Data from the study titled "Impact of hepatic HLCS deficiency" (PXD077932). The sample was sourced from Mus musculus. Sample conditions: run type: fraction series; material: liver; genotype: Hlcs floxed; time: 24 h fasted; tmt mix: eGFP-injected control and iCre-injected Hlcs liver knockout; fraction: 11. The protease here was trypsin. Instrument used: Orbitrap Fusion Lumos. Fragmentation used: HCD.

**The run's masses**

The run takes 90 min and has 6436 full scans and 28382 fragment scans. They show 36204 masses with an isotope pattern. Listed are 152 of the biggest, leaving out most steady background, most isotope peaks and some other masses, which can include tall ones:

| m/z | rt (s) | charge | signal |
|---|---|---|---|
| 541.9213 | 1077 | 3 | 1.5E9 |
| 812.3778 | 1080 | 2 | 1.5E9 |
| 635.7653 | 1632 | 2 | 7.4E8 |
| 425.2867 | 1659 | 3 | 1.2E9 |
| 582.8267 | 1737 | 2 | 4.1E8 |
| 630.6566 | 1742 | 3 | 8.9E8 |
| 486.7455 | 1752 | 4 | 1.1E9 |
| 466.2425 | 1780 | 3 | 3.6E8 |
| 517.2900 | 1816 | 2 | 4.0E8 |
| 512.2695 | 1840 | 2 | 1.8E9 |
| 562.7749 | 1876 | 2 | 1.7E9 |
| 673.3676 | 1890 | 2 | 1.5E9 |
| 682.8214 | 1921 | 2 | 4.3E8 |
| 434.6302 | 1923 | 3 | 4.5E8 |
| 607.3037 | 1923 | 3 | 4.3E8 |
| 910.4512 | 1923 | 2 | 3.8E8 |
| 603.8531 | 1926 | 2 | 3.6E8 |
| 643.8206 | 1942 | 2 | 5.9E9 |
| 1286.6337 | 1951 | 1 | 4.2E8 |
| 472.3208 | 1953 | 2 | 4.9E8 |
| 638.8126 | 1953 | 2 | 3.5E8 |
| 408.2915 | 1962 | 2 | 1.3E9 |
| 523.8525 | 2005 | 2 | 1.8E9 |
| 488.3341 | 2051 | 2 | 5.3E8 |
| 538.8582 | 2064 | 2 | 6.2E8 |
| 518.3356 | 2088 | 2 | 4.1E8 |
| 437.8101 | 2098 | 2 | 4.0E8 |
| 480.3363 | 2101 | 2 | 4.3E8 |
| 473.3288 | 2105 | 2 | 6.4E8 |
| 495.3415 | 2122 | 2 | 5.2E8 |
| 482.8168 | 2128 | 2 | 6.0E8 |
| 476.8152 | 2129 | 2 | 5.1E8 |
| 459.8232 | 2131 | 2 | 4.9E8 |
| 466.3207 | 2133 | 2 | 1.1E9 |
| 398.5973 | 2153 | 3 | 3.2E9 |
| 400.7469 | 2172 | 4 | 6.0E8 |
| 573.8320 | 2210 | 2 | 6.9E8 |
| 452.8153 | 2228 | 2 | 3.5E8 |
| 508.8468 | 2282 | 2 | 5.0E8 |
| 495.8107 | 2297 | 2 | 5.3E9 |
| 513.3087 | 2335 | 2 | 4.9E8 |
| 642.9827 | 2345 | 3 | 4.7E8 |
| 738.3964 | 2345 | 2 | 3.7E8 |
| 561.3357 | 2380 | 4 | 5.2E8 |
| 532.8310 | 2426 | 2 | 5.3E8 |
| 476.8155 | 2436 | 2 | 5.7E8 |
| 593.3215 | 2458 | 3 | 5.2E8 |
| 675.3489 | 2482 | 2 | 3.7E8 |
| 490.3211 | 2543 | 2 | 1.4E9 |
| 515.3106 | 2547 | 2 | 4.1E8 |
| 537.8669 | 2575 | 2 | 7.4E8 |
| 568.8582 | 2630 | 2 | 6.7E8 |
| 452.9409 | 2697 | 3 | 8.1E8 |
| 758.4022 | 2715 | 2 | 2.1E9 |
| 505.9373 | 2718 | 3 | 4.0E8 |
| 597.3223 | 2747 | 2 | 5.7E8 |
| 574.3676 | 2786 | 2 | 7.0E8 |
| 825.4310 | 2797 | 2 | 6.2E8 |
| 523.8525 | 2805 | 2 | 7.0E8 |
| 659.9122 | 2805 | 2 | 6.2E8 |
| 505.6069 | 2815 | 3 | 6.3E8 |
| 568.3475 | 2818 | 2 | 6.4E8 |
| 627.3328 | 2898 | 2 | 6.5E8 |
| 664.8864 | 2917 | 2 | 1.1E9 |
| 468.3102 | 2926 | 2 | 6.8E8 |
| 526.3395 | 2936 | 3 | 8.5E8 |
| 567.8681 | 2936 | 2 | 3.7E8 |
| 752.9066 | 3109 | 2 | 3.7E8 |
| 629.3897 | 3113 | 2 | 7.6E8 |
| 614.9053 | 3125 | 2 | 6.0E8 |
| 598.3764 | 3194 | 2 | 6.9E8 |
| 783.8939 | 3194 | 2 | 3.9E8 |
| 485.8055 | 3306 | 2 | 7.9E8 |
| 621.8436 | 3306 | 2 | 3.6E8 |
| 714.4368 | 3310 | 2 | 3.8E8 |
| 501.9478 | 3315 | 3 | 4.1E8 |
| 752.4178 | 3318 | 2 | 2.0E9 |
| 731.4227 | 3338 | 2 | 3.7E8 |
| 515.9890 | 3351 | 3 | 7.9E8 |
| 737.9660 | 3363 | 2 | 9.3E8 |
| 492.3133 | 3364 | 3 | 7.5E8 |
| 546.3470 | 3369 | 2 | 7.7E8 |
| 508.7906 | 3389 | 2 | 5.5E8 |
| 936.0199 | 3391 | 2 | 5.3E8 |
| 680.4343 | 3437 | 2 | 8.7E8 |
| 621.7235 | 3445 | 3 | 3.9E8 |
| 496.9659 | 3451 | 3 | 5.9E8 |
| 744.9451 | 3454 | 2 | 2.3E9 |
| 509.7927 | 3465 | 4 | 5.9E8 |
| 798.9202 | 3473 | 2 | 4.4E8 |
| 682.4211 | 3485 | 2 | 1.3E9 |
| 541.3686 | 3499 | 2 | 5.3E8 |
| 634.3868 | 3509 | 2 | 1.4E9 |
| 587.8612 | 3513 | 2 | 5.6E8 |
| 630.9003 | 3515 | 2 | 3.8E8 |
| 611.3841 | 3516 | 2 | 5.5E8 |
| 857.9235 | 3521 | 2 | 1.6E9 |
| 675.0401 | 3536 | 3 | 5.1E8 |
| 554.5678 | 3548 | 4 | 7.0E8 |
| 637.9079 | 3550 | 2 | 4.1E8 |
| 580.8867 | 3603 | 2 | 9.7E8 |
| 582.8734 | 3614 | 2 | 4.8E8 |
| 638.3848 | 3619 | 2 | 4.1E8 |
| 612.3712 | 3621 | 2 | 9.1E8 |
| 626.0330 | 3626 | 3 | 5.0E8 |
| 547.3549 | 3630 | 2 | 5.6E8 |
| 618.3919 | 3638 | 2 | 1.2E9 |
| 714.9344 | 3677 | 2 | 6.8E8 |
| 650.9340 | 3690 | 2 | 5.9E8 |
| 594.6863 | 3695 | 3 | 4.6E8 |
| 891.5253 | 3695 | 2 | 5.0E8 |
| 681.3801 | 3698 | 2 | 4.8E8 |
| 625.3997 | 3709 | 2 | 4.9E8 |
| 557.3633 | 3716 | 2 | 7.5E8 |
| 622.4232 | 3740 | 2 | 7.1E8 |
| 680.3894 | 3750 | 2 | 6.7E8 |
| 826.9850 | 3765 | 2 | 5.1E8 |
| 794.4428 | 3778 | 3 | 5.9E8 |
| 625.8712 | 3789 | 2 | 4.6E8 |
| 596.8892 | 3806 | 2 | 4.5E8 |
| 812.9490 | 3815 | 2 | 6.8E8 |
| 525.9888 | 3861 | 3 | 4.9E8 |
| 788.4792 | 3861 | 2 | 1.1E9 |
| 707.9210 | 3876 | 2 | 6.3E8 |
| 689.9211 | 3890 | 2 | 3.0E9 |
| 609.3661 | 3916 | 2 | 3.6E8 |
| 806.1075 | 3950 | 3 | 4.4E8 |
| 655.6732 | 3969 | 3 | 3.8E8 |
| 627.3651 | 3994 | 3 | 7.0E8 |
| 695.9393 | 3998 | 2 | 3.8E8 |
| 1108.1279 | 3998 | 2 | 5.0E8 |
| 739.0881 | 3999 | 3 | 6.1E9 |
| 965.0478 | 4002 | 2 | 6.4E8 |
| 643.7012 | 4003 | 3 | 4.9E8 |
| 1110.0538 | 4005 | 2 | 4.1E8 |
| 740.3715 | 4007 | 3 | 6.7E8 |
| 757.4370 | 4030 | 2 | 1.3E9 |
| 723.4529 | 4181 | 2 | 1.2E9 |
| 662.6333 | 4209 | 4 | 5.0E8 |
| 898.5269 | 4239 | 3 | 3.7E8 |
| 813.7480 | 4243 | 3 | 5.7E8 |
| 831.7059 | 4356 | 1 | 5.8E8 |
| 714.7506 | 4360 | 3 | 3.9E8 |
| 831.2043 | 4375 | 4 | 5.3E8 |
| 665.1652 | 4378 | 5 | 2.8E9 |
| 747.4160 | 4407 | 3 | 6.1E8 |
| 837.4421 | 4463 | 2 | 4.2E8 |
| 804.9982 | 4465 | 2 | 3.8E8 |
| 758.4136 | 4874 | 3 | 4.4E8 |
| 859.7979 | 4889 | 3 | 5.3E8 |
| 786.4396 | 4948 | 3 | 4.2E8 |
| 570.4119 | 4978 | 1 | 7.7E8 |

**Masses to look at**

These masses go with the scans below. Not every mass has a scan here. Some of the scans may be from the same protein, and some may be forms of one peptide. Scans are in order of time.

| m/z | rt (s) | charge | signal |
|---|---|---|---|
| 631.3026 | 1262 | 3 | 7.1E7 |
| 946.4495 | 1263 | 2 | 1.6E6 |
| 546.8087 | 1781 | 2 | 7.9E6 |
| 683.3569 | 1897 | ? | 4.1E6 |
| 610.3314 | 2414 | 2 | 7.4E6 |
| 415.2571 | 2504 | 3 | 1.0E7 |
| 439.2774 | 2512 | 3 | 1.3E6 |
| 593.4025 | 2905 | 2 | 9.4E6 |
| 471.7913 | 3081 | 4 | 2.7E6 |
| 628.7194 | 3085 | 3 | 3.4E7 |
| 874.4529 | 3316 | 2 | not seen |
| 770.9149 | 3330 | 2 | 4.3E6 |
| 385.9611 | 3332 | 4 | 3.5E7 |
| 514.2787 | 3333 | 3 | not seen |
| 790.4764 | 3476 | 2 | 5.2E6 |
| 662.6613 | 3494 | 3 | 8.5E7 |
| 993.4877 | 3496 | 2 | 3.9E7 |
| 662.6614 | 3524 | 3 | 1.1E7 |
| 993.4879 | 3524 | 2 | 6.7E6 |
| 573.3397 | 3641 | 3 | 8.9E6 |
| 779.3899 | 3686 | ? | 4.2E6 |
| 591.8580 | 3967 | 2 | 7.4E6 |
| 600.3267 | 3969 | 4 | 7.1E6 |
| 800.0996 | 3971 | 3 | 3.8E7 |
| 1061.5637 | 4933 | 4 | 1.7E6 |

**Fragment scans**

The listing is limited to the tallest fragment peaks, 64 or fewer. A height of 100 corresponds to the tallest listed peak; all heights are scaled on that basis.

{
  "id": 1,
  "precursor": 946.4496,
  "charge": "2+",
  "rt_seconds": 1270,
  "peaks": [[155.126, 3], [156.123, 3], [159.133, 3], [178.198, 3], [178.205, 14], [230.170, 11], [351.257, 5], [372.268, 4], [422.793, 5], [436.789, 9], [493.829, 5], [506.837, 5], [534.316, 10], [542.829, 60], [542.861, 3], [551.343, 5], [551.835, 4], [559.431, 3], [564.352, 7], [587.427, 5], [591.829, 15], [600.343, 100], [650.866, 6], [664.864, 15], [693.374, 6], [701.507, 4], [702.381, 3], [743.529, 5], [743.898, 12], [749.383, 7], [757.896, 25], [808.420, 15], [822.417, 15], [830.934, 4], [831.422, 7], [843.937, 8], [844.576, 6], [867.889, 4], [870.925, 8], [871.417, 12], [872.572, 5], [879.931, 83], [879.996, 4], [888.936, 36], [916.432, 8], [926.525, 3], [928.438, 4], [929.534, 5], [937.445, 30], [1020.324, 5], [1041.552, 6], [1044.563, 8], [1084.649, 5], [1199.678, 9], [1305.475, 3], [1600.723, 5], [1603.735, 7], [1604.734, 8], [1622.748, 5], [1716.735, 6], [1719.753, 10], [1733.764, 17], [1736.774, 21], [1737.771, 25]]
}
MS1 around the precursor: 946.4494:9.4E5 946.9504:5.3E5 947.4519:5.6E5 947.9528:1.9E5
Top candidate: (tmt)-K(tmt)REPDDEGEEDD (prob. 99%)
Assignments: 600.343 is b6(2+), 879.931 is b11(2+), 937.445 is parent-H2O(2+), 757.896 is b9(2+), 591.829 is b6-NH3(2+), 664.864 is b7(2+), 822.417 is b10(2+), 871.417 is b11-NH3(2+), 230.170 is intact tag, 1199.678 is b6, 870.925 is b11-H2O(2+), 749.383 is b9-NH3(2+), 844.576 is a3, 693.374 is b8(2+), 587.427 is b1, 872.572 is b3, 1020.324 is y9, 1084.649 is b5, 743.529 is b2, 1305.475 is y11, 559.431 is a1

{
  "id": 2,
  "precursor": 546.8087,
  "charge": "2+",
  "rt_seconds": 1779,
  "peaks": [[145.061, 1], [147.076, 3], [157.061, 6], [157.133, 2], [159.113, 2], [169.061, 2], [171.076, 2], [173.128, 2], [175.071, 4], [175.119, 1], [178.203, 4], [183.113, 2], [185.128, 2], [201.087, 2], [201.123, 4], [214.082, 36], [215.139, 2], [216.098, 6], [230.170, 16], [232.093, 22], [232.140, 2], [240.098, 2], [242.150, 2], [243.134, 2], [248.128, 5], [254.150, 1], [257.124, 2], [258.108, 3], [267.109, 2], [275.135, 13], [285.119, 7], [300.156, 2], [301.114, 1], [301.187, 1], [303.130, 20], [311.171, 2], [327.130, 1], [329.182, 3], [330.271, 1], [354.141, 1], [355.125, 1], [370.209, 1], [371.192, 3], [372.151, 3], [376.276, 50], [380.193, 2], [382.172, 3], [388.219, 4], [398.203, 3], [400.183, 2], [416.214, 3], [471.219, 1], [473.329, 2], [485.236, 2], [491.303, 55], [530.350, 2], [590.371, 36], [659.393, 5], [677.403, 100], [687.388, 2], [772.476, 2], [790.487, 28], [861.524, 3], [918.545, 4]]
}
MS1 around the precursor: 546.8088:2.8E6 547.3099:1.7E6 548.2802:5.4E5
Top candidate: SSGALSVDK(tmt) (prob. 99%)
Assignments: 677.403 is y4, 491.303 is y2, 376.276 is y1, 214.082 is b3-H2O, 590.371 is y3, 790.487 is y5, 232.093 is b3, 303.130 is b4, 230.170 is intact tag, 275.135 is a4, 285.119 is b4-H2O, 216.098 is int(SGA), 157.061 is b2-H2O, 659.393 is y4-H2O, 388.219 is a5, 201.123 is int(LS), 918.545 is y7, 175.071 is b2, 416.214 is b5, 147.076 is a2, 861.524 is y6, 398.203 is b5-H2O, 329.182 is int(SGAL), 157.133 is int(AL-CO), 772.476 is y5-H2O, 183.113 is int(LS-H2O), 173.128 is int(LS-CO), 242.150 is int(GAL), 185.128 is int(AL), 485.236 is b6-H2O, 145.061 is int(SG)

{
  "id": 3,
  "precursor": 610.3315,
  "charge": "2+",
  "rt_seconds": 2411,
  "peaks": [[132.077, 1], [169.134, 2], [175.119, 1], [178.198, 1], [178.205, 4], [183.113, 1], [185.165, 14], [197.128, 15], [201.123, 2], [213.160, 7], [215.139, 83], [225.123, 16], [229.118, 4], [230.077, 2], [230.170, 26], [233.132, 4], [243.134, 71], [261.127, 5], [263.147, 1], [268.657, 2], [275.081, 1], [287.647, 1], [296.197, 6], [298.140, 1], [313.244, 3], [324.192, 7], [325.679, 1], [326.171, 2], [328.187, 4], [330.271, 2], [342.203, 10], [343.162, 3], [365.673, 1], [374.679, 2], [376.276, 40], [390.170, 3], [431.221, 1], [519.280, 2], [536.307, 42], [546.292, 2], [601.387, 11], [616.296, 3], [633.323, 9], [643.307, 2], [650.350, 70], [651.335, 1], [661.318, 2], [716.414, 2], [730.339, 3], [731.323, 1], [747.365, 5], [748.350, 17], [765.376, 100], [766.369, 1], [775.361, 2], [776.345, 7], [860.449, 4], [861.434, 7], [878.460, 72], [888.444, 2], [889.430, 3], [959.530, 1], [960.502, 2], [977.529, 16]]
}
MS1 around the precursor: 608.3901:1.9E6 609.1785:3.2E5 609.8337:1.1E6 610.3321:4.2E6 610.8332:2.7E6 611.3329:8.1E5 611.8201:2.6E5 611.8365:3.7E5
Top candidate: ELVLDNC(cam)K(tmt) (prob. 99%)
Assignments: 765.376 is y4, 215.139 is a2, 878.460 is y5, 243.134 is b2, 650.350 is y3, 536.307 is y2, 376.276 is y1, 230.170 is intact tag, 748.350 is y4-NH3, 225.123 is b2-H2O, 977.529 is y6, 185.165 is int(LV-CO), 342.203 is b3, 633.323 is y3-NH3, 861.434 is y5-NH3, 213.160 is int(LV), 324.192 is b3-H2O, 747.365 is y4-H2O, 229.118 is int(LD), 328.187 is int(VLD), 860.449 is y5-H2O, 343.162 is int(LDN), 230.077 is int(DN), 201.123 is int(LD-CO), 960.502 is y6-NH3, 519.280 is y2-NH3, 374.679 is y4-NH3(2+), 275.081 is int(NC(cam)), 431.221 is y5-NH3(2+)

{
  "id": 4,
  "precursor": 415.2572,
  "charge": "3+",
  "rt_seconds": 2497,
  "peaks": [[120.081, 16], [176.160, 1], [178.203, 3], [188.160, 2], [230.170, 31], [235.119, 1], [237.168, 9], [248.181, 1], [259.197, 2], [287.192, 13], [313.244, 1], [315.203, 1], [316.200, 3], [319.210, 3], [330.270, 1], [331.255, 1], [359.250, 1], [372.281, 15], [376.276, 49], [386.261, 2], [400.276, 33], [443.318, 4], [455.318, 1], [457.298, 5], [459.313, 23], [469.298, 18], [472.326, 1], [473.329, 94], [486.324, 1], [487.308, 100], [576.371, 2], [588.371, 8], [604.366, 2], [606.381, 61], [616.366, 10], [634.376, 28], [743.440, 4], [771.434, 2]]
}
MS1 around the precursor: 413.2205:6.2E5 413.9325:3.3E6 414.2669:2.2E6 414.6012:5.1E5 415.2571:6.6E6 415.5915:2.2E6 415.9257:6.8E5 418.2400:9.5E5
Top candidate: (tmt)-GLSFHPK(tmt) (prob. 99%)
Assignments: 487.308 is b3, 473.329 is y2, 606.381 is a4, 376.276 is y1, 400.276 is b2, 230.170 is intact tag, 634.376 is b4, 459.313 is a3, 469.298 is b3-H2O, 120.081 is immonium F, 372.281 is a2, 287.192 is b1, 616.366 is b4-H2O, 237.168 is y2(2+), 743.440 is a5, 259.197 is a1, 771.434 is b5, 235.119 is int(HP), 455.318 is y2-H2O, 359.250 is y1-NH3

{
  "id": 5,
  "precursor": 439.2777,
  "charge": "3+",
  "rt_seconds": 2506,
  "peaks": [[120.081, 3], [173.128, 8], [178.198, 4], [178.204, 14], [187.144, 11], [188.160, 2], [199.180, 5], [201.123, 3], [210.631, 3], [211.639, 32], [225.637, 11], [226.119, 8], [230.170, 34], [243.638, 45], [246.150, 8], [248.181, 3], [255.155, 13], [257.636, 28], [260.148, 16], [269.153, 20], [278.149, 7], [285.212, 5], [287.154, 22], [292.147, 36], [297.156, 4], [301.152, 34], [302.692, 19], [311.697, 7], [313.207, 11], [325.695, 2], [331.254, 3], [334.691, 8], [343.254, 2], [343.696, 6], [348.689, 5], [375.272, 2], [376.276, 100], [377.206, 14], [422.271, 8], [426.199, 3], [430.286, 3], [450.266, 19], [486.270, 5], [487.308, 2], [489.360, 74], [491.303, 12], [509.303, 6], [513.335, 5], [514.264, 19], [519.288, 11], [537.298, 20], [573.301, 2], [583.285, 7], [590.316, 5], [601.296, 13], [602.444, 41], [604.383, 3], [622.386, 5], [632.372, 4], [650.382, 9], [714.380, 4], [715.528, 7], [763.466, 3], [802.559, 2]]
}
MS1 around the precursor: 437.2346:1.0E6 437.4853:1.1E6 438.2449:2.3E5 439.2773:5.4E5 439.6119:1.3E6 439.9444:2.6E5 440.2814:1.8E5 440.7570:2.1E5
Top candidate: (tmt)-M(ox)HSLLIK(tmt) (prob. 99%)
Assignments: 376.276 is y1, 489.360 is y2, 602.444 is y3, 292.147 is b3-H2O(2+), 230.170 is intact tag, 301.152 is b3(2+), 257.636 is b2(2+), 537.298 is b3-CH4SO, 514.264 is b2, 450.266 is b2-CH4SO, 377.206 is b1, 601.296 is b3, 650.382 is b4-CH4SO, 173.128 is int(SL-CO), 715.528 is y4, 583.285 is b3-H2O, 348.689 is b4-H2O(2+), 486.270 is a2, 714.380 is b4, 201.123 is int(SL), 763.466 is b5-CH4SO, 802.559 is y5, 573.301 is a3

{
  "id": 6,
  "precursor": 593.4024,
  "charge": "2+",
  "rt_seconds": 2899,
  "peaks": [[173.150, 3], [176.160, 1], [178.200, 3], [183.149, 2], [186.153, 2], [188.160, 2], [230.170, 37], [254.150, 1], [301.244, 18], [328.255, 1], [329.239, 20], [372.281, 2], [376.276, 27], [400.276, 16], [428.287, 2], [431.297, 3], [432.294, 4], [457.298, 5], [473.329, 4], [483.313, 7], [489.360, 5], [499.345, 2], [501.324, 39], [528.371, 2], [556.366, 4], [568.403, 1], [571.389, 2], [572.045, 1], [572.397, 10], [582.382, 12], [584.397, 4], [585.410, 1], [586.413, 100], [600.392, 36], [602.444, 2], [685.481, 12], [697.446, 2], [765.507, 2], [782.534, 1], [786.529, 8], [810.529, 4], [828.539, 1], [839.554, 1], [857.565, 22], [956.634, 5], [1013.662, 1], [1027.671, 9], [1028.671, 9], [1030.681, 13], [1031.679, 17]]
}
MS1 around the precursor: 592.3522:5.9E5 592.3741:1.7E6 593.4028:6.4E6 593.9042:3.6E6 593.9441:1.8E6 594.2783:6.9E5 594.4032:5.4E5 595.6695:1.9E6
Top candidate: (tmt)-VATVPIK(tmt) (prob. 99%)
Assignments: 586.413 is y3, 501.324 is b3, 230.170 is intact tag, 600.392 is b4, 376.276 is y1, 857.565 is y6, 329.239 is b1, 301.244 is a1, 400.276 is b2, 582.382 is b4-H2O, 685.481 is y4, 572.397 is a4, 786.529 is y5, 483.313 is b3-H2O, 489.360 is y2, 810.529 is b6, 473.329 is a3, 584.397 is parent-H2O(2+), 372.281 is a2, 697.446 is b5, 782.534 is a6, 568.403 is y3-H2O, 839.554 is y6-H2O

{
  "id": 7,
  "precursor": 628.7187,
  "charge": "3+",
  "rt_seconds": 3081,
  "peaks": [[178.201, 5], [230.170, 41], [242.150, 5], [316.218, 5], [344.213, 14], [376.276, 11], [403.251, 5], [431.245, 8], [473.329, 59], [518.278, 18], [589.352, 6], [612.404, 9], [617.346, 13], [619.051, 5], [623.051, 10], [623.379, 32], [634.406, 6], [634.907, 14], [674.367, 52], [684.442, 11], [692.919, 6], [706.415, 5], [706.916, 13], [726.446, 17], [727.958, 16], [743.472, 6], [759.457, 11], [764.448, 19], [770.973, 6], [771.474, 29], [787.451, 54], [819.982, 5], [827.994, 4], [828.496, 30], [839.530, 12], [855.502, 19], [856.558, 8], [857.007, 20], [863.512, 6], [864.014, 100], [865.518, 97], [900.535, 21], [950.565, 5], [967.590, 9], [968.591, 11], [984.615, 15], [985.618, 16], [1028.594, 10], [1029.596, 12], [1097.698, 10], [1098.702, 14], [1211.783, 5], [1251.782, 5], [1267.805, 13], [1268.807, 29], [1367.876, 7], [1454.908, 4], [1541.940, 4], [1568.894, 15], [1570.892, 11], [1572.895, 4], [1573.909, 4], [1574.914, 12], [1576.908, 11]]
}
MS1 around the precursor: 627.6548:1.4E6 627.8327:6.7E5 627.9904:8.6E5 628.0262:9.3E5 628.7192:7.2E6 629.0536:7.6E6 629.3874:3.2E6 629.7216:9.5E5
Top candidate: (tmt)-NSSVGLIQLNRPK(tmt) (prob. 99%)
Assignments: 473.329 is y2, 787.451 is b6, 674.367 is b5, 230.170 is intact tag, 900.535 is b7, 518.278 is b3, 726.446 is y4-NH3, 985.618 is y6+i, 984.615 is y6, 344.213 is b1, 1267.805 is y9, 617.346 is b4, 1029.596 is b8+i, 839.530 is y5-NH3, 968.591 is y6-NH3+i, 376.276 is y1, 759.457 is a6, 1028.594 is b8, 1097.698 is y7, 967.590 is y6-NH3, 612.404 is y3-NH3, 431.245 is b2, 856.558 is y5, 634.406 is y9(2+), 743.472 is y4, 589.352 is a4, 770.973 is y12(2+), 403.251 is a2, 706.415 is b11(2+), 316.218 is a1

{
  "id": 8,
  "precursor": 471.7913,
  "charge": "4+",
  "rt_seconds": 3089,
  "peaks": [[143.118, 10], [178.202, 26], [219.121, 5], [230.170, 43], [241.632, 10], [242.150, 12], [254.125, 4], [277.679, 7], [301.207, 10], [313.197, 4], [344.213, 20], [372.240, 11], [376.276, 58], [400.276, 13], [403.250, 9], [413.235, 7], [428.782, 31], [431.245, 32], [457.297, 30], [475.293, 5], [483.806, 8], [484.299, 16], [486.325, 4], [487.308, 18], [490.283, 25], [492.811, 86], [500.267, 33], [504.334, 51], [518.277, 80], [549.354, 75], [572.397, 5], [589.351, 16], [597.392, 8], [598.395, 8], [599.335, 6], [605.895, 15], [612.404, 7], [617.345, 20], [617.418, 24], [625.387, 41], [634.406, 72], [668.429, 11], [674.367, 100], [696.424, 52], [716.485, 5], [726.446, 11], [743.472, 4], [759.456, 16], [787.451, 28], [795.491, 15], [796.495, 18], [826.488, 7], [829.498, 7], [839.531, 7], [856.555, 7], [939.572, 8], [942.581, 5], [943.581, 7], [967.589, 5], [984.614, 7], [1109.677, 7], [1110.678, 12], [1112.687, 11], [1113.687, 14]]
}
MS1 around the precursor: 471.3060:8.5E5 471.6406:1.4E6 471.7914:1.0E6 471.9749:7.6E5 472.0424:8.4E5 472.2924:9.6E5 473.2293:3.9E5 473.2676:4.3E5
Same neutral mass as scan 7, in a different charge state and at about the same time. The peaks in common include that scan's b4, b5, b6, y1, y4, y5, y6 and y9(2+).
Top candidate: (tmt)-NSSVGLIQLNRPK(tmt) (prob. 99%)
Assignments: 674.367 is b5, 492.811 is y6(2+), 518.277 is b3, 549.354 is y7(2+), 634.406 is y9(2+), 376.276 is y1, 230.170 is intact tag, 500.267 is b3-H2O, 431.245 is b2, 428.782 is y5(2+), 787.451 is b6, 490.283 is a3, 617.345 is b4, 344.213 is b1, 484.299 is y6-NH3(2+), 759.456 is a6, 589.351 is a4, 605.895 is y8(2+), 242.150 is int(IQ), 372.240 is y4(2+), 726.446 is y4-NH3, 403.250 is a2, 856.555 is y5, 413.235 is b2-H2O, 839.531 is y5-NH3, 612.404 is y3-NH3, 984.614 is y6, 599.335 is b4-H2O, 967.589 is y6-NH3, 942.581 is parent(2+), 743.472 is y4
Looks chimeric with: (tmt)-AVGPAAVIQK(tmt) [z=3] - 400.276 is b2, 457.297 is b3, 504.334 is y2, 617.418 is y3, 625.387 is b5, 696.424 is b6, 716.485 is y4, 795.491 is b7

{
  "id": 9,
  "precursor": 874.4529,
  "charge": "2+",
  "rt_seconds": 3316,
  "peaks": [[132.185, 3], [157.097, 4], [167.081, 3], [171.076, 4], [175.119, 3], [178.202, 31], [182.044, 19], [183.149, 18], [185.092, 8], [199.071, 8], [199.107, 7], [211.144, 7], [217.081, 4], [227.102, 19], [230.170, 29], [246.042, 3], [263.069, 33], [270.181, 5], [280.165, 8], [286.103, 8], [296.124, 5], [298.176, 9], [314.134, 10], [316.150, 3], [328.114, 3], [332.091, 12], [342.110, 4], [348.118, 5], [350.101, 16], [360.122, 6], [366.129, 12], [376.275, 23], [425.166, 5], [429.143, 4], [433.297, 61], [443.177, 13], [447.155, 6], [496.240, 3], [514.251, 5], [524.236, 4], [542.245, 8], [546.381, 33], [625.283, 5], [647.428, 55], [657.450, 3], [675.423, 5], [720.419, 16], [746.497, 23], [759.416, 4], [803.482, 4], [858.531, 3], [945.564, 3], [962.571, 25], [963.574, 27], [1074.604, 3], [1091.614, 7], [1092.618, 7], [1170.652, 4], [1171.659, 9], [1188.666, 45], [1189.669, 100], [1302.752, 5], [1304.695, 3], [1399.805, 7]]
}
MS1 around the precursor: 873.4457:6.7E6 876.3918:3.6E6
Top candidate: DM(ox)SPLPESEVTLGK(tmt) (prob. 99%)
Assignments: 433.297 is y2, 647.428 is y4, 1188.666 is y9, 263.069 is b2, 546.381 is y3, 230.170 is intact tag, 963.574 is y7+i, 962.571 is y7, 746.497 is y5, 376.275 is y1, 227.102 is int(PE), 183.149 is int(PL-CO), 350.101 is b3, 443.177 is int(PESE), 332.091 is b3-H2O, 314.134 is int(PES), 298.176 is int(SPL), 280.165 is int(SPL-H2O), 286.103 is b3-CH4SO, 199.071 is b2-CH4SO, 185.092 is int(SP), 542.245 is int(PESEV), 199.107 is int(PE-CO), 1092.618 is y8+i, 1091.614 is y8, 211.144 is int(PL), 447.155 is b4, 296.124 is int(PES-H2O), 1170.652 is y9-H2O, 157.097 is int(SP-CO), 217.081 is int(ES), 429.143 is b4-H2O, 496.240 is b5-CH4SO, 167.081 is int(SP-H2O), 316.150 is int(SEV)

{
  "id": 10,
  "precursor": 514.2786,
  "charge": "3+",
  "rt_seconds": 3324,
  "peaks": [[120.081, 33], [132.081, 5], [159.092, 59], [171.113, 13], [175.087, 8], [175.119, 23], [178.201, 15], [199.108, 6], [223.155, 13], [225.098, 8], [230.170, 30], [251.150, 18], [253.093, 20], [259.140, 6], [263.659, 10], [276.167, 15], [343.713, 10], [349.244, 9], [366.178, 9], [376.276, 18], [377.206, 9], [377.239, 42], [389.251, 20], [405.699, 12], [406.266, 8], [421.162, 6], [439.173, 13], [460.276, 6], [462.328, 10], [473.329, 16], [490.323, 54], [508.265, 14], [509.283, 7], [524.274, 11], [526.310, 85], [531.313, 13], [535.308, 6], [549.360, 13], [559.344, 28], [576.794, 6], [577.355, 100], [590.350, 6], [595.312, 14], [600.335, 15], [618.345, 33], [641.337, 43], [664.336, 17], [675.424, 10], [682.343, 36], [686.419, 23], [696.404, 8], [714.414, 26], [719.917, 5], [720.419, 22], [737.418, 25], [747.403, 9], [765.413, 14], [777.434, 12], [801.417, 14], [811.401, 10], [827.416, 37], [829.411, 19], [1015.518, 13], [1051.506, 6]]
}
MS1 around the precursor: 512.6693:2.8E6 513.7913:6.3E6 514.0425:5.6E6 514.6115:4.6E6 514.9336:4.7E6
Top candidate: (tmt)-FLSHWDHITR (prob. 99%)
Assignments: 577.355 is b3, 526.310 is y4, 159.092 is immonium W, 490.323 is b2, 641.337 is y5, 377.239 is b1, 827.416 is y6, 120.081 is immonium F, 230.170 is intact tag, 559.344 is b3-H2O, 714.414 is b4, 686.419 is a4, 175.119 is y1, 389.251 is y3, 253.093 is int(DH), 251.150 is int(HI), 276.167 is y2, 508.265 is b6(2+), 1015.518 is b6, 549.360 is a3, 223.155 is int(HI-CO), 439.173 is int(HWD), 405.699 is y6-NH3(2+), 462.328 is a2, 263.659 is y4(2+), 349.244 is a1, 366.178 is int(DHI), 696.404 is b4-H2O, 225.098 is int(SH), 509.283 is y4-NH3, 576.794 is b7(2+), 1051.506 is y8, 259.140 is y2-NH3

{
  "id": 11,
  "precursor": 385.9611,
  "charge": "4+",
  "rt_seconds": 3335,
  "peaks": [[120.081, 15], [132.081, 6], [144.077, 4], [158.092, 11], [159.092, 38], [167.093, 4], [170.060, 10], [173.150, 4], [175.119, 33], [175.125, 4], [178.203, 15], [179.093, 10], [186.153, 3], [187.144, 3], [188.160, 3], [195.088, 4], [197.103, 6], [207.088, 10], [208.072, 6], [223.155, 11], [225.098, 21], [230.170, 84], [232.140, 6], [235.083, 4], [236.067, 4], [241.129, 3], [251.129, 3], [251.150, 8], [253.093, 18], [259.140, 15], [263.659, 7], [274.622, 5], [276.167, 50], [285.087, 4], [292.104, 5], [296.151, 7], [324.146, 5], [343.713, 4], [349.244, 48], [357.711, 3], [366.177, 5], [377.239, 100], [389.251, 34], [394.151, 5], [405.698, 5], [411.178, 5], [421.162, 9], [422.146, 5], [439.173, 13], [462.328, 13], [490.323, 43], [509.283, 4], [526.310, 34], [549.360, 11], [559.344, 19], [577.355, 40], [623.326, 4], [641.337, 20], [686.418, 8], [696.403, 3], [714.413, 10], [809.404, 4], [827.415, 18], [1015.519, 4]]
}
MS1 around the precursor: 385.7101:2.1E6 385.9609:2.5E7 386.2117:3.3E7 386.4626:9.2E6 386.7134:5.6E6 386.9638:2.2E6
The same neutral mass as scan 10, in a different charge state and at about the same time. Shared peaks include scan 10's b6, y1, y2, y3, y4, y4(2+), y5 and y6.
Top candidate: (tmt)-FLSHWDHITR (prob. 99%)
Assignments: 377.239 is b1, 230.170 is intact tag, 276.167 is y2, 349.244 is a1, 490.323 is b2, 577.355 is b3, 159.092 is immonium W, 526.310 is y4, 389.251 is y3, 175.119 is y1, 225.098 is int(SH), 641.337 is y5, 559.344 is b3-H2O, 253.093 is int(DH), 827.415 is y6, 120.081 is immonium F, 259.140 is y2-NH3, 439.173 is int(HWD), 462.328 is a2, 223.155 is int(HI-CO), 549.360 is a3, 158.092 is y1-NH3, 207.088 is int(SH-H2O), 714.413 is b4, 251.150 is int(HI), 686.418 is a4, 263.659 is y4(2+), 296.151 is int(HW-CO), 197.103 is int(SH-CO), 324.146 is int(HW), 405.698 is y6-NH3(2+), 366.177 is int(DHI), 411.178 is int(SHW), 509.283 is y4-NH3, 1015.519 is b6, 623.326 is y5-H2O, 809.404 is y6-H2O, 357.711 is b4(2+), 696.403 is b4-H2O

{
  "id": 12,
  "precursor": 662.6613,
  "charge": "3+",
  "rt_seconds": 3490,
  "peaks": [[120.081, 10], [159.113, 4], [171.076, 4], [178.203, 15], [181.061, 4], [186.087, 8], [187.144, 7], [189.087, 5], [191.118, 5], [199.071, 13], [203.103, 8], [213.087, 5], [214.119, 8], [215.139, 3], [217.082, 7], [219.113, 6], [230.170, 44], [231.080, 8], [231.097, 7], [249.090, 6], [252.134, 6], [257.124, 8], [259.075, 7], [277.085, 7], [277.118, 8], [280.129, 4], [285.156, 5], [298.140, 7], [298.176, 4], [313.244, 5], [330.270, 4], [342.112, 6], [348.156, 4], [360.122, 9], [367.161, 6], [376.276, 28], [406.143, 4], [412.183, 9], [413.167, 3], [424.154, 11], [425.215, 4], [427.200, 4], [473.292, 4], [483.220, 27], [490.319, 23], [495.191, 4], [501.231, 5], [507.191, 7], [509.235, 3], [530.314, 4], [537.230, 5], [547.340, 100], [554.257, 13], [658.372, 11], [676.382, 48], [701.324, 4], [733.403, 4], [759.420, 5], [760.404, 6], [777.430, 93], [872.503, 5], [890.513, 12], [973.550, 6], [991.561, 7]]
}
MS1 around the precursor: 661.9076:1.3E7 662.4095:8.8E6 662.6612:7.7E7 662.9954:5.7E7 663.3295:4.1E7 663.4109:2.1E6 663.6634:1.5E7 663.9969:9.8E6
Top candidate: ESVNAAFEM(ox)TLTEGNK(tmt) (prob. 99%)
Assignments: 547.340 is y3, 777.430 is y5, 676.382 is y4, 230.170 is intact tag, 376.276 is y1, 483.220 is b5-H2O, 490.319 is y2, 554.257 is b6-H2O, 199.071 is b2-H2O, 890.513 is y6, 658.372 is y4-H2O, 424.154 is int(FEM(ox)), 120.081 is immonium F, 412.183 is b4-H2O, 214.119 is int(VN), 186.087 is int(NA), 231.080 is int(M(ox)T-H2O), 257.124 is int(NAA), 277.118 is int(FE), 203.103 is int(TE-CO), 298.140 is b3-H2O, 991.561 is y7, 217.082 is b2, 277.085 is int(EM(ox)), 187.144 is int(TL-CO), 259.075 is int(EM(ox)-H2O), 231.097 is int(TE), 249.090 is int(M(ox)T), 760.404 is y5-NH3, 973.550 is y7-H2O, 219.113 is int(AF), 872.503 is y6-H2O, 285.156 is int(VNA), 759.420 is y5-H2O, 213.087 is int(TE-H2O), 191.118 is int(AF-CO), 189.087 is a2, 501.231 is b5, 530.314 is y3-NH3, 701.324 is b7-H2O, 473.292 is y2-NH3, 495.191 is int(AFEM(ox)), 348.156 is int(AFE), 406.143 is int(FEM(ox)-H2O), 413.167 is b4-NH3, 215.139 is int(TL)

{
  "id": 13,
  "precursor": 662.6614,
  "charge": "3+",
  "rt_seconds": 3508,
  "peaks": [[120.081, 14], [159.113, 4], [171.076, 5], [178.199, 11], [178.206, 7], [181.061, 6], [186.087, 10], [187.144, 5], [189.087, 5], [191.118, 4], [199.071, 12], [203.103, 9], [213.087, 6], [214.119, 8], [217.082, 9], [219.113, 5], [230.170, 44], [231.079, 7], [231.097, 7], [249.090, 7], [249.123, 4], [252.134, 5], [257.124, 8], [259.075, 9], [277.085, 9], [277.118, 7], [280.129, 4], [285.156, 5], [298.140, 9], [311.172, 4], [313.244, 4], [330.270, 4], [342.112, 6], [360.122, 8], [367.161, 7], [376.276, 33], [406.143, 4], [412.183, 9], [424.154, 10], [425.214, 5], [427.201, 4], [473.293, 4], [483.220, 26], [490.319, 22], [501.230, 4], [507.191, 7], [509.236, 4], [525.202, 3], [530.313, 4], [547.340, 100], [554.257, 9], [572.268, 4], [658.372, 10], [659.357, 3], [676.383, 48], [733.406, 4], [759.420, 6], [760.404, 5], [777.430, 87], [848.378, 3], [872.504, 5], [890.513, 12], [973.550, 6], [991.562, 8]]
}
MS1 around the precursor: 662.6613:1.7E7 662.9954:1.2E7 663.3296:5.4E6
Same precursor as scan 12 and at about the same time. Recurring here: that scan's b5, y1, y2, y3, y4, y5, y6 and y7.
Top candidate: ESVNAAFEM(ox)TLTEGNK(tmt) (prob. 99%)
Assignments: 547.340 is y3, 777.430 is y5, 676.383 is y4, 230.170 is intact tag, 376.276 is y1, 483.220 is b5-H2O, 490.319 is y2, 120.081 is immonium F, 199.071 is b2-H2O, 890.513 is y6, 186.087 is int(NA), 658.372 is y4-H2O, 424.154 is int(FEM(ox)), 259.075 is int(EM(ox)-H2O), 217.082 is b2, 203.103 is int(TE-CO), 412.183 is b4-H2O, 277.085 is int(EM(ox)), 554.257 is b6-H2O, 298.140 is b3-H2O, 214.119 is int(VN), 991.562 is y7, 257.124 is int(NAA), 277.118 is int(FE), 249.090 is int(M(ox)T), 231.079 is int(M(ox)T-H2O), 231.097 is int(TE), 759.420 is y5-H2O, 973.550 is y7-H2O, 213.087 is int(TE-H2O), 760.404 is y5-NH3, 189.087 is a2, 219.113 is int(AF), 285.156 is int(VNA), 872.504 is y6-H2O, 530.313 is y3-NH3, 191.118 is int(AF-CO), 501.230 is b5, 473.293 is y2-NH3, 406.143 is int(FEM(ox)-H2O), 572.268 is b6, 249.123 is int(FE-CO), 525.202 is int(FEM(ox)T), 848.378 is b8, 659.357 is y4-NH3

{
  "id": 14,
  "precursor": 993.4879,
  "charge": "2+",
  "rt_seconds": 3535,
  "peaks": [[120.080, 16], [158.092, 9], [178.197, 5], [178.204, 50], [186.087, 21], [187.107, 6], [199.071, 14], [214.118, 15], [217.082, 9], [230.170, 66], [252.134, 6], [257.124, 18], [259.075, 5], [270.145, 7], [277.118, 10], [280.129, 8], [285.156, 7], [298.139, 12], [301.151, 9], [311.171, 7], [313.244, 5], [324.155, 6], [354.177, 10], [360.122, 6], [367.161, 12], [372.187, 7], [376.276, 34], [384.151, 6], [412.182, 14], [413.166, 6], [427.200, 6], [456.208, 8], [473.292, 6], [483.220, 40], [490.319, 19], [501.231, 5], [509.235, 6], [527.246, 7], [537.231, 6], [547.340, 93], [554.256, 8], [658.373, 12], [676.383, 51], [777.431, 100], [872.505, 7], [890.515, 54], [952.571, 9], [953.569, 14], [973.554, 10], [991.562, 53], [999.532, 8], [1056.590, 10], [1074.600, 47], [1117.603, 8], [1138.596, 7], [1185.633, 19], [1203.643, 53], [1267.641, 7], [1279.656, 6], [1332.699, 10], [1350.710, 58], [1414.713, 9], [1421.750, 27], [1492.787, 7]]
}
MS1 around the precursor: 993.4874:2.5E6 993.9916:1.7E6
Same neutral mass as scan 12, in a different charge state. Shared peaks include that scan's b5, y1, y2, y3, y4, y5, y6 and y7.
Top candidate: ESVNAAFEM(ox)TLTEGNK(tmt) (prob. 99%)
Assignments: 777.431 is y5, 547.340 is y3, 230.170 is intact tag, 1350.710 is y10-CH4SO, 890.515 is y6, 1203.643 is y9-CH4SO, 991.562 is y7, 676.383 is y4, 1074.600 is y8-CH4SO, 483.220 is b5-H2O, 376.276 is y1, 1421.750 is y11-CH4SO, 186.087 is int(NA), 490.319 is y2, 257.124 is int(NAA), 120.080 is immonium F, 214.118 is int(VN), 412.182 is b4-H2O, 199.071 is b2-H2O, 298.139 is b3-H2O, 658.373 is y4-H2O, 973.554 is y7-H2O, 277.118 is int(FE), 158.092 is int(NA-CO), 217.082 is b2, 1414.713 is y10, 301.151 is int(SVN), 554.256 is b6-H2O, 1492.787 is y12-CH4SO, 872.505 is y6-H2O, 1138.596 is y8, 285.156 is int(VNA), 372.187 is int(SVNA), 1267.641 is y9, 413.166 is b4-NH3, 187.107 is int(SV), 473.292 is y2-NH3, 501.231 is b5

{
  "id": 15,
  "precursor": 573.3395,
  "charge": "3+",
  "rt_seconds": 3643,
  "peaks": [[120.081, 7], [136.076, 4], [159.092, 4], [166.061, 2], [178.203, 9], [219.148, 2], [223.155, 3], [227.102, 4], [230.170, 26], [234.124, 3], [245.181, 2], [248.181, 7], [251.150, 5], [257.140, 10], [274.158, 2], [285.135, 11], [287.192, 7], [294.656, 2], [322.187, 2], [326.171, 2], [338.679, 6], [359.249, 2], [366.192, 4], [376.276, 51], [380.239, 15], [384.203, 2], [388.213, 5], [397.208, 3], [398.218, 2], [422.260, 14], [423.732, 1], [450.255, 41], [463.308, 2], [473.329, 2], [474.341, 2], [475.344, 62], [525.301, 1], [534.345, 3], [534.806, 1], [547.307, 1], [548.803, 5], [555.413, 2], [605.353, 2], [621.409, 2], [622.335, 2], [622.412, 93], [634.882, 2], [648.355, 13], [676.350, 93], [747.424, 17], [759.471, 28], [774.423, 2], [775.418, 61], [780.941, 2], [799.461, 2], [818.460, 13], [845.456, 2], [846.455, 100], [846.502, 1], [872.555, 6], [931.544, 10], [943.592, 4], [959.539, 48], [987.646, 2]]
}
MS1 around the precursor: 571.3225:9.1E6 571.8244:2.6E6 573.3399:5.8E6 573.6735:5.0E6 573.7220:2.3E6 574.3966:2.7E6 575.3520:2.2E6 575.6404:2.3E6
Top candidate: (tmt)-GYPEVALHFVK(tmt) (prob. 99%)
Assignments: 846.455 is b6, 676.350 is b4, 622.412 is y3, 475.344 is y2, 775.418 is b5, 376.276 is y1, 959.539 is b7, 450.255 is b2, 759.471 is y4, 230.170 is intact tag, 747.424 is a5, 380.239 is y4(2+), 422.260 is a2, 648.355 is a4, 818.460 is a6, 285.135 is int(HF), 257.140 is int(HF-CO), 931.544 is a7, 287.192 is b1, 120.081 is immonium F, 872.555 is y5, 251.150 is int(LH), 548.803 is b8(2+), 227.102 is int(PE), 136.076 is immonium Y, 943.592 is y6, 397.208 is int(PEVA), 223.155 is int(LH-CO), 326.171 is int(PEV), 398.218 is int(LHF), 322.187 is int(ALH), 622.335 is b9(2+), 359.249 is y1-NH3, 384.203 is int(HFV), 634.882 is y9(2+), 547.307 is b3

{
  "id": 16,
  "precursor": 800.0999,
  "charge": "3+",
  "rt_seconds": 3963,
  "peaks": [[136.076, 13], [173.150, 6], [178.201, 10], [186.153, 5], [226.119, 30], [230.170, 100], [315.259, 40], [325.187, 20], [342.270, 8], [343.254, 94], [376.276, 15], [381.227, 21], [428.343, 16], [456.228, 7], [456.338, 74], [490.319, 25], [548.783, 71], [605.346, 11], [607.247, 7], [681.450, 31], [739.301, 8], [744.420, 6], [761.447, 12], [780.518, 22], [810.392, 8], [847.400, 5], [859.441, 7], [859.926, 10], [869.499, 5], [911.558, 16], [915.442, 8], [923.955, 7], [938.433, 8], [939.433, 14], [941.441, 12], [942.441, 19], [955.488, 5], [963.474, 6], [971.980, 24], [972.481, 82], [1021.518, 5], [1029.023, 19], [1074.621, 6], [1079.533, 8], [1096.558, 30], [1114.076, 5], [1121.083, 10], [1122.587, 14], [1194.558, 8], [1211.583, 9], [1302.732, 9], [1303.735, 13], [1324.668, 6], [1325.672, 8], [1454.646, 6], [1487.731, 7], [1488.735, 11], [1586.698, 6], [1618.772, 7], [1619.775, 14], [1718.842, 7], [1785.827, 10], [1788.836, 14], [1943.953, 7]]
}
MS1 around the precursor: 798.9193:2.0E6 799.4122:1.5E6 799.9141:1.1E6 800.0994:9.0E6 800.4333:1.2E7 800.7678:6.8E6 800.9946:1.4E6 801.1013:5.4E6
Top candidate: (tmt)-LLPQVMYLDGYDRDNK(tmt) (prob. 99%)
Assignments: 230.170 is intact tag, 343.254 is b1, 456.338 is b2, 548.783 is y7(2+), 315.259 is a1, 681.450 is b4, 226.119 is int(PQ), 1096.558 is y7, 490.319 is y2, 971.980 is y14(2+), 780.518 is b5, 381.227 is y4(2+), 325.187 is int(PQV), 911.558 is b6, 428.343 is a2, 376.276 is y1, 136.076 is immonium Y, 1303.735 is b9+i, 761.447 is y4, 605.346 is y3, 1488.735 is y10+i, 1211.583 is y8, 1302.732 is b9, 1079.533 is y7-NH3, 1194.558 is y8-NH3, 1325.672 is y9+i, 1487.731 is y10, 1618.772 is y11, 456.228 is int(PQVM), 1324.668 is y9, 744.420 is y4-NH3, 1074.621 is b7, 963.474 is y14-NH3(2+), 1021.518 is y6-H2O

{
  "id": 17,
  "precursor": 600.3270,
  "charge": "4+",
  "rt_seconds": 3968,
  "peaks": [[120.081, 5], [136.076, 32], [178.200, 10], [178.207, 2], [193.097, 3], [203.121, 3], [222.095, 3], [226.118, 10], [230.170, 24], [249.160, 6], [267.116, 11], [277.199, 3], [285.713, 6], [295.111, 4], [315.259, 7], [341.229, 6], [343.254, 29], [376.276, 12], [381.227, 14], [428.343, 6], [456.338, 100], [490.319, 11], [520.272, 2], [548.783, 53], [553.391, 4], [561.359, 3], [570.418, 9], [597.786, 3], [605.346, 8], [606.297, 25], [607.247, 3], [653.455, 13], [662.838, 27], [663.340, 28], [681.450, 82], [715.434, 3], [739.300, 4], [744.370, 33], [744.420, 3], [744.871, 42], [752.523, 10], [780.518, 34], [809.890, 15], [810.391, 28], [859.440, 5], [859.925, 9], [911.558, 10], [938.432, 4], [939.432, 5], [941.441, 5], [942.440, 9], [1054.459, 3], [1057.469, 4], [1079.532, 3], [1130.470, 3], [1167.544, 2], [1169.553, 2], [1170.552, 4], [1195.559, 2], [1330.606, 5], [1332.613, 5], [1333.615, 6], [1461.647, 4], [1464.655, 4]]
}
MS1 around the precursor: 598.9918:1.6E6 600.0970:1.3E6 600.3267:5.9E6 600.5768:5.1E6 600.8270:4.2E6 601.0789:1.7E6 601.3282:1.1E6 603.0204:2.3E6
The same neutral mass as scan 16, at another charge and at about the same time. Recurring here: that scan's b4, b5, b6, y1, y2, y3, y4(2+) and y7(2+).
Top candidate: (tmt)-LLPQVMYLDGYDRDNK(tmt) (prob. 99%)
Assignments: 456.338 is b2, 681.450 is b4, 548.783 is y7(2+), 744.871 is y10(2+)+i, 780.518 is b5, 744.370 is y10(2+), 136.076 is immonium Y, 343.254 is b1, 663.340 is y9(2+)+i, 810.391 is y11(2+)+i, 662.838 is y9(2+), 606.297 is y8(2+), 230.170 is intact tag, 809.890 is y11(2+), 381.227 is y4(2+), 653.455 is a4, 376.276 is y1, 490.319 is y2, 267.116 is int(MY-CO), 226.118 is int(PQ), 752.523 is a5, 911.558 is b6, 605.346 is y3, 315.259 is a1, 428.343 is a2, 553.391 is b3, 295.111 is int(MY), 597.786 is y8-NH3(2+), 744.420 is y4-NH3, 1079.532 is y7-NH3, 520.272 is y6(2+)

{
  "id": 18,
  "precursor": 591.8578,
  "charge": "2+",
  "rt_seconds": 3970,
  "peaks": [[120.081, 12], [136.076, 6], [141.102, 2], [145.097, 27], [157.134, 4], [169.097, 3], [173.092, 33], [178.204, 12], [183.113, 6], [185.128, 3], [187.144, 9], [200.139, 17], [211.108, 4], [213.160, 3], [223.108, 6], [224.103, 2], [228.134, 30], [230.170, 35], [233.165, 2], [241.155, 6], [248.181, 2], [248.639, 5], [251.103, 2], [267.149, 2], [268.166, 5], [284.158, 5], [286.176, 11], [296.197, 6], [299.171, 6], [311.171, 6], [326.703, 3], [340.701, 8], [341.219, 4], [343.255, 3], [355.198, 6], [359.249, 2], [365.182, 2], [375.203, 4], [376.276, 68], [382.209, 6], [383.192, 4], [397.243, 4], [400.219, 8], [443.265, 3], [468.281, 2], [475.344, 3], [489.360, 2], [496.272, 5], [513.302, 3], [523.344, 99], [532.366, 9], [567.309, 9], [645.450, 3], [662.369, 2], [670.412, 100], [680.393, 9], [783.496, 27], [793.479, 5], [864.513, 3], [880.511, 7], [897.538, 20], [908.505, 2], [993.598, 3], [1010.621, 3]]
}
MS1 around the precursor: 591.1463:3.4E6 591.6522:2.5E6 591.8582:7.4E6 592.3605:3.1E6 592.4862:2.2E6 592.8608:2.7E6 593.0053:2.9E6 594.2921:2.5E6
Top candidate: TALNLFFK(tmt) (prob. 99%)
Assignments: 670.412 is y3, 523.344 is y2, 376.276 is y1, 230.170 is intact tag, 173.092 is b2, 228.134 is int(LN), 145.097 is a2, 783.496 is y4, 897.538 is y5, 200.139 is int(LN-CO), 120.081 is immonium F, 286.176 is b3, 400.219 is b4, 880.511 is y5-NH3, 299.171 is int(ALN), 382.209 is b4-H2O, 496.272 is b5-NH3, 268.166 is b3-H2O, 375.203 is int(NLF), 341.219 is int(LNL), 383.192 is b4-NH3, 157.134 is int(AL-CO), 513.302 is b5, 1010.621 is y6, 185.128 is int(AL), 993.598 is y6-NH3, 359.249 is y1-NH3

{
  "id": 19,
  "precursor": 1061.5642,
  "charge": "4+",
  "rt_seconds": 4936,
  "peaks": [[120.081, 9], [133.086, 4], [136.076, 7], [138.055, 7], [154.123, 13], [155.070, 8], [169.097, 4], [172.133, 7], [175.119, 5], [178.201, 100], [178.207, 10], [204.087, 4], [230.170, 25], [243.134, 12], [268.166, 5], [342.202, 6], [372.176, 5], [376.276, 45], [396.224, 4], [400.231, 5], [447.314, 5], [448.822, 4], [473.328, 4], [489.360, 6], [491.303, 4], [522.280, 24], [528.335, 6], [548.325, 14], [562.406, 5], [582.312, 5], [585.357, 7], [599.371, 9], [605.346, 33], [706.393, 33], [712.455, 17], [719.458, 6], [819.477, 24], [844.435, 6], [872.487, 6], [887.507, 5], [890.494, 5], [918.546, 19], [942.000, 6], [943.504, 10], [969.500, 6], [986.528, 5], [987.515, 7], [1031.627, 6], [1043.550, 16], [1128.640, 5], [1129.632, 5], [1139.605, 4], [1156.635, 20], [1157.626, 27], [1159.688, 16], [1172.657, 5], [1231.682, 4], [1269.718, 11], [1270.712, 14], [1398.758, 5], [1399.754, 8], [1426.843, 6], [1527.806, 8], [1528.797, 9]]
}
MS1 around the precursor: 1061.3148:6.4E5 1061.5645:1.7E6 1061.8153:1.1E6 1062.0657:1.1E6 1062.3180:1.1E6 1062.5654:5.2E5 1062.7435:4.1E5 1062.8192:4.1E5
Top candidate: (tmt)-ALNALC(cam)NGLIEELNQALETFEQDPAVGAIVLTGGDK(tmt) at M+1 (prob. 95%)
Assignments: 376.276 is y1, 605.346 is y4, 706.393 is y5, 230.170 is intact tag, 819.477 is y6, 1156.635 is b9, 918.546 is y7, 712.455 is b5, 1043.550 is b8, 1159.688 is y10, 1270.712 is b10+i, 548.325 is y3, 243.134 is int(IE), 1269.718 is b10, 120.081 is immonium F, 1528.797 is b12+i, 599.371 is b4, 1527.806 is b12, 1399.754 is b11+i, 872.487 is b6, 1426.843 is y13, 528.335 is b3, 969.500 is b7-NH3, 1031.627 is y8, 1398.758 is b11, 986.528 is b7, 268.166 is int(PAV), 372.176 is int(IEE), 1128.640 is a9, 491.303 is y2, 1139.605 is b9-NH3, 396.224 is int(PAVGA), 169.097 is int(PA)

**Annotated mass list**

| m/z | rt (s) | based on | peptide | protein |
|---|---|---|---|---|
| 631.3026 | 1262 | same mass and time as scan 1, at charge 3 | (tmt)-K(tmt)REPDDEGEEDD | Anp32a |
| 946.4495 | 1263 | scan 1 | (tmt)-K(tmt)REPDDEGEEDD | Anp32a |
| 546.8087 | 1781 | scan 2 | SSGALSVDK(tmt) | Map4 |
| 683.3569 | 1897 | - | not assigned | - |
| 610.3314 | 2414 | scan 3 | ELVLDNC(cam)K(tmt) | Anp32a (or a close relative) |
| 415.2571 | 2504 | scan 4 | (tmt)-GLSFHPK(tmt) | Copa |
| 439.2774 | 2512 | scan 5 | (tmt)-M(ox)HSLLIK(tmt) | Copa |
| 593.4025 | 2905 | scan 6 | (tmt)-VATVPIK(tmt) | Map4 |
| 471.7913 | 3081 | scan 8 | (tmt)-NSSVGLIQLNRPK(tmt) | Echs1 |
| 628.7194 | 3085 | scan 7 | (tmt)-NSSVGLIQLNRPK(tmt) | Echs1 |
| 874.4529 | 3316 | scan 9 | DM(ox)SPLPESEVTLGK(tmt) | Map4 |
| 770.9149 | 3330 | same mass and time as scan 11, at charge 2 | (tmt)-FLSHWDHITR | Echs1 |
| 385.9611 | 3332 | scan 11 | (tmt)-FLSHWDHITR | Echs1 |
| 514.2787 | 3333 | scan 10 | (tmt)-FLSHWDHITR | Echs1 |
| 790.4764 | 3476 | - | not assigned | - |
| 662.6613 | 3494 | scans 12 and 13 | ESVNAAFEM(ox)TLTEGNK(tmt) | Echs1 |
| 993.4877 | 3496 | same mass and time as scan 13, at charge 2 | ESVNAAFEM(ox)TLTEGNK(tmt) | Echs1 |
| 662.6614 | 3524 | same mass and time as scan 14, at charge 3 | ESVNAAFEM(ox)TLTEGNK(tmt) | Echs1 |
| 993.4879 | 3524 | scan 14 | ESVNAAFEM(ox)TLTEGNK(tmt) | Echs1 |
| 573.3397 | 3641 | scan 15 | (tmt)-GYPEVALHFVK(tmt) | Copa |
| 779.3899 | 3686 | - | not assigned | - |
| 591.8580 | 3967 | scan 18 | TALNLFFK(tmt) | Copa |
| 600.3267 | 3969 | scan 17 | (tmt)-LLPQVMYLDGYDRDNK(tmt) | Anp32a |
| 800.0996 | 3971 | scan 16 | (tmt)-LLPQVMYLDGYDRDNK(tmt) | Anp32a |
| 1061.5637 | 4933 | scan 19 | (tmt)-ALNALC(cam)NGLIEELNQALETFEQDPAVGAIVLTGGDK(tmt) at M+1 | Echs1 |

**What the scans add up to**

- Scans 1, 3, 16 and 17: 3 peptides of Acidic leucine-rich nuclear phosphoprotein 32 family member A (Anp32a, O35381). These scans cover residues 21-28, 138-153 and 236-247 of its 247 residues. 1 of the peptides could also come from a close relative.
- Scans 2, 6 and 9: 3 peptides of Microtubule-associated protein 4 (Map4, P27546). These scans cover residues 473-486, 558-564 and 871-879 of its 1125 residues.
- Scans 4, 5, 15 and 18: 4 peptides of Coatomer subunit alpha (Copa, Q8CIE6). These scans cover residues 14-20, 432-438, 633-643 and 1107-1114 of its 1224 residues.
- Scans 7, 8, 10, 11, 12, 13, 14 and 19: 4 peptides of Enoyl-CoA hydratase, mitochondrial (Echs1, Q8BH95). These scans cover residues 44-92, 116-125 and 242-257 of its 290 residues.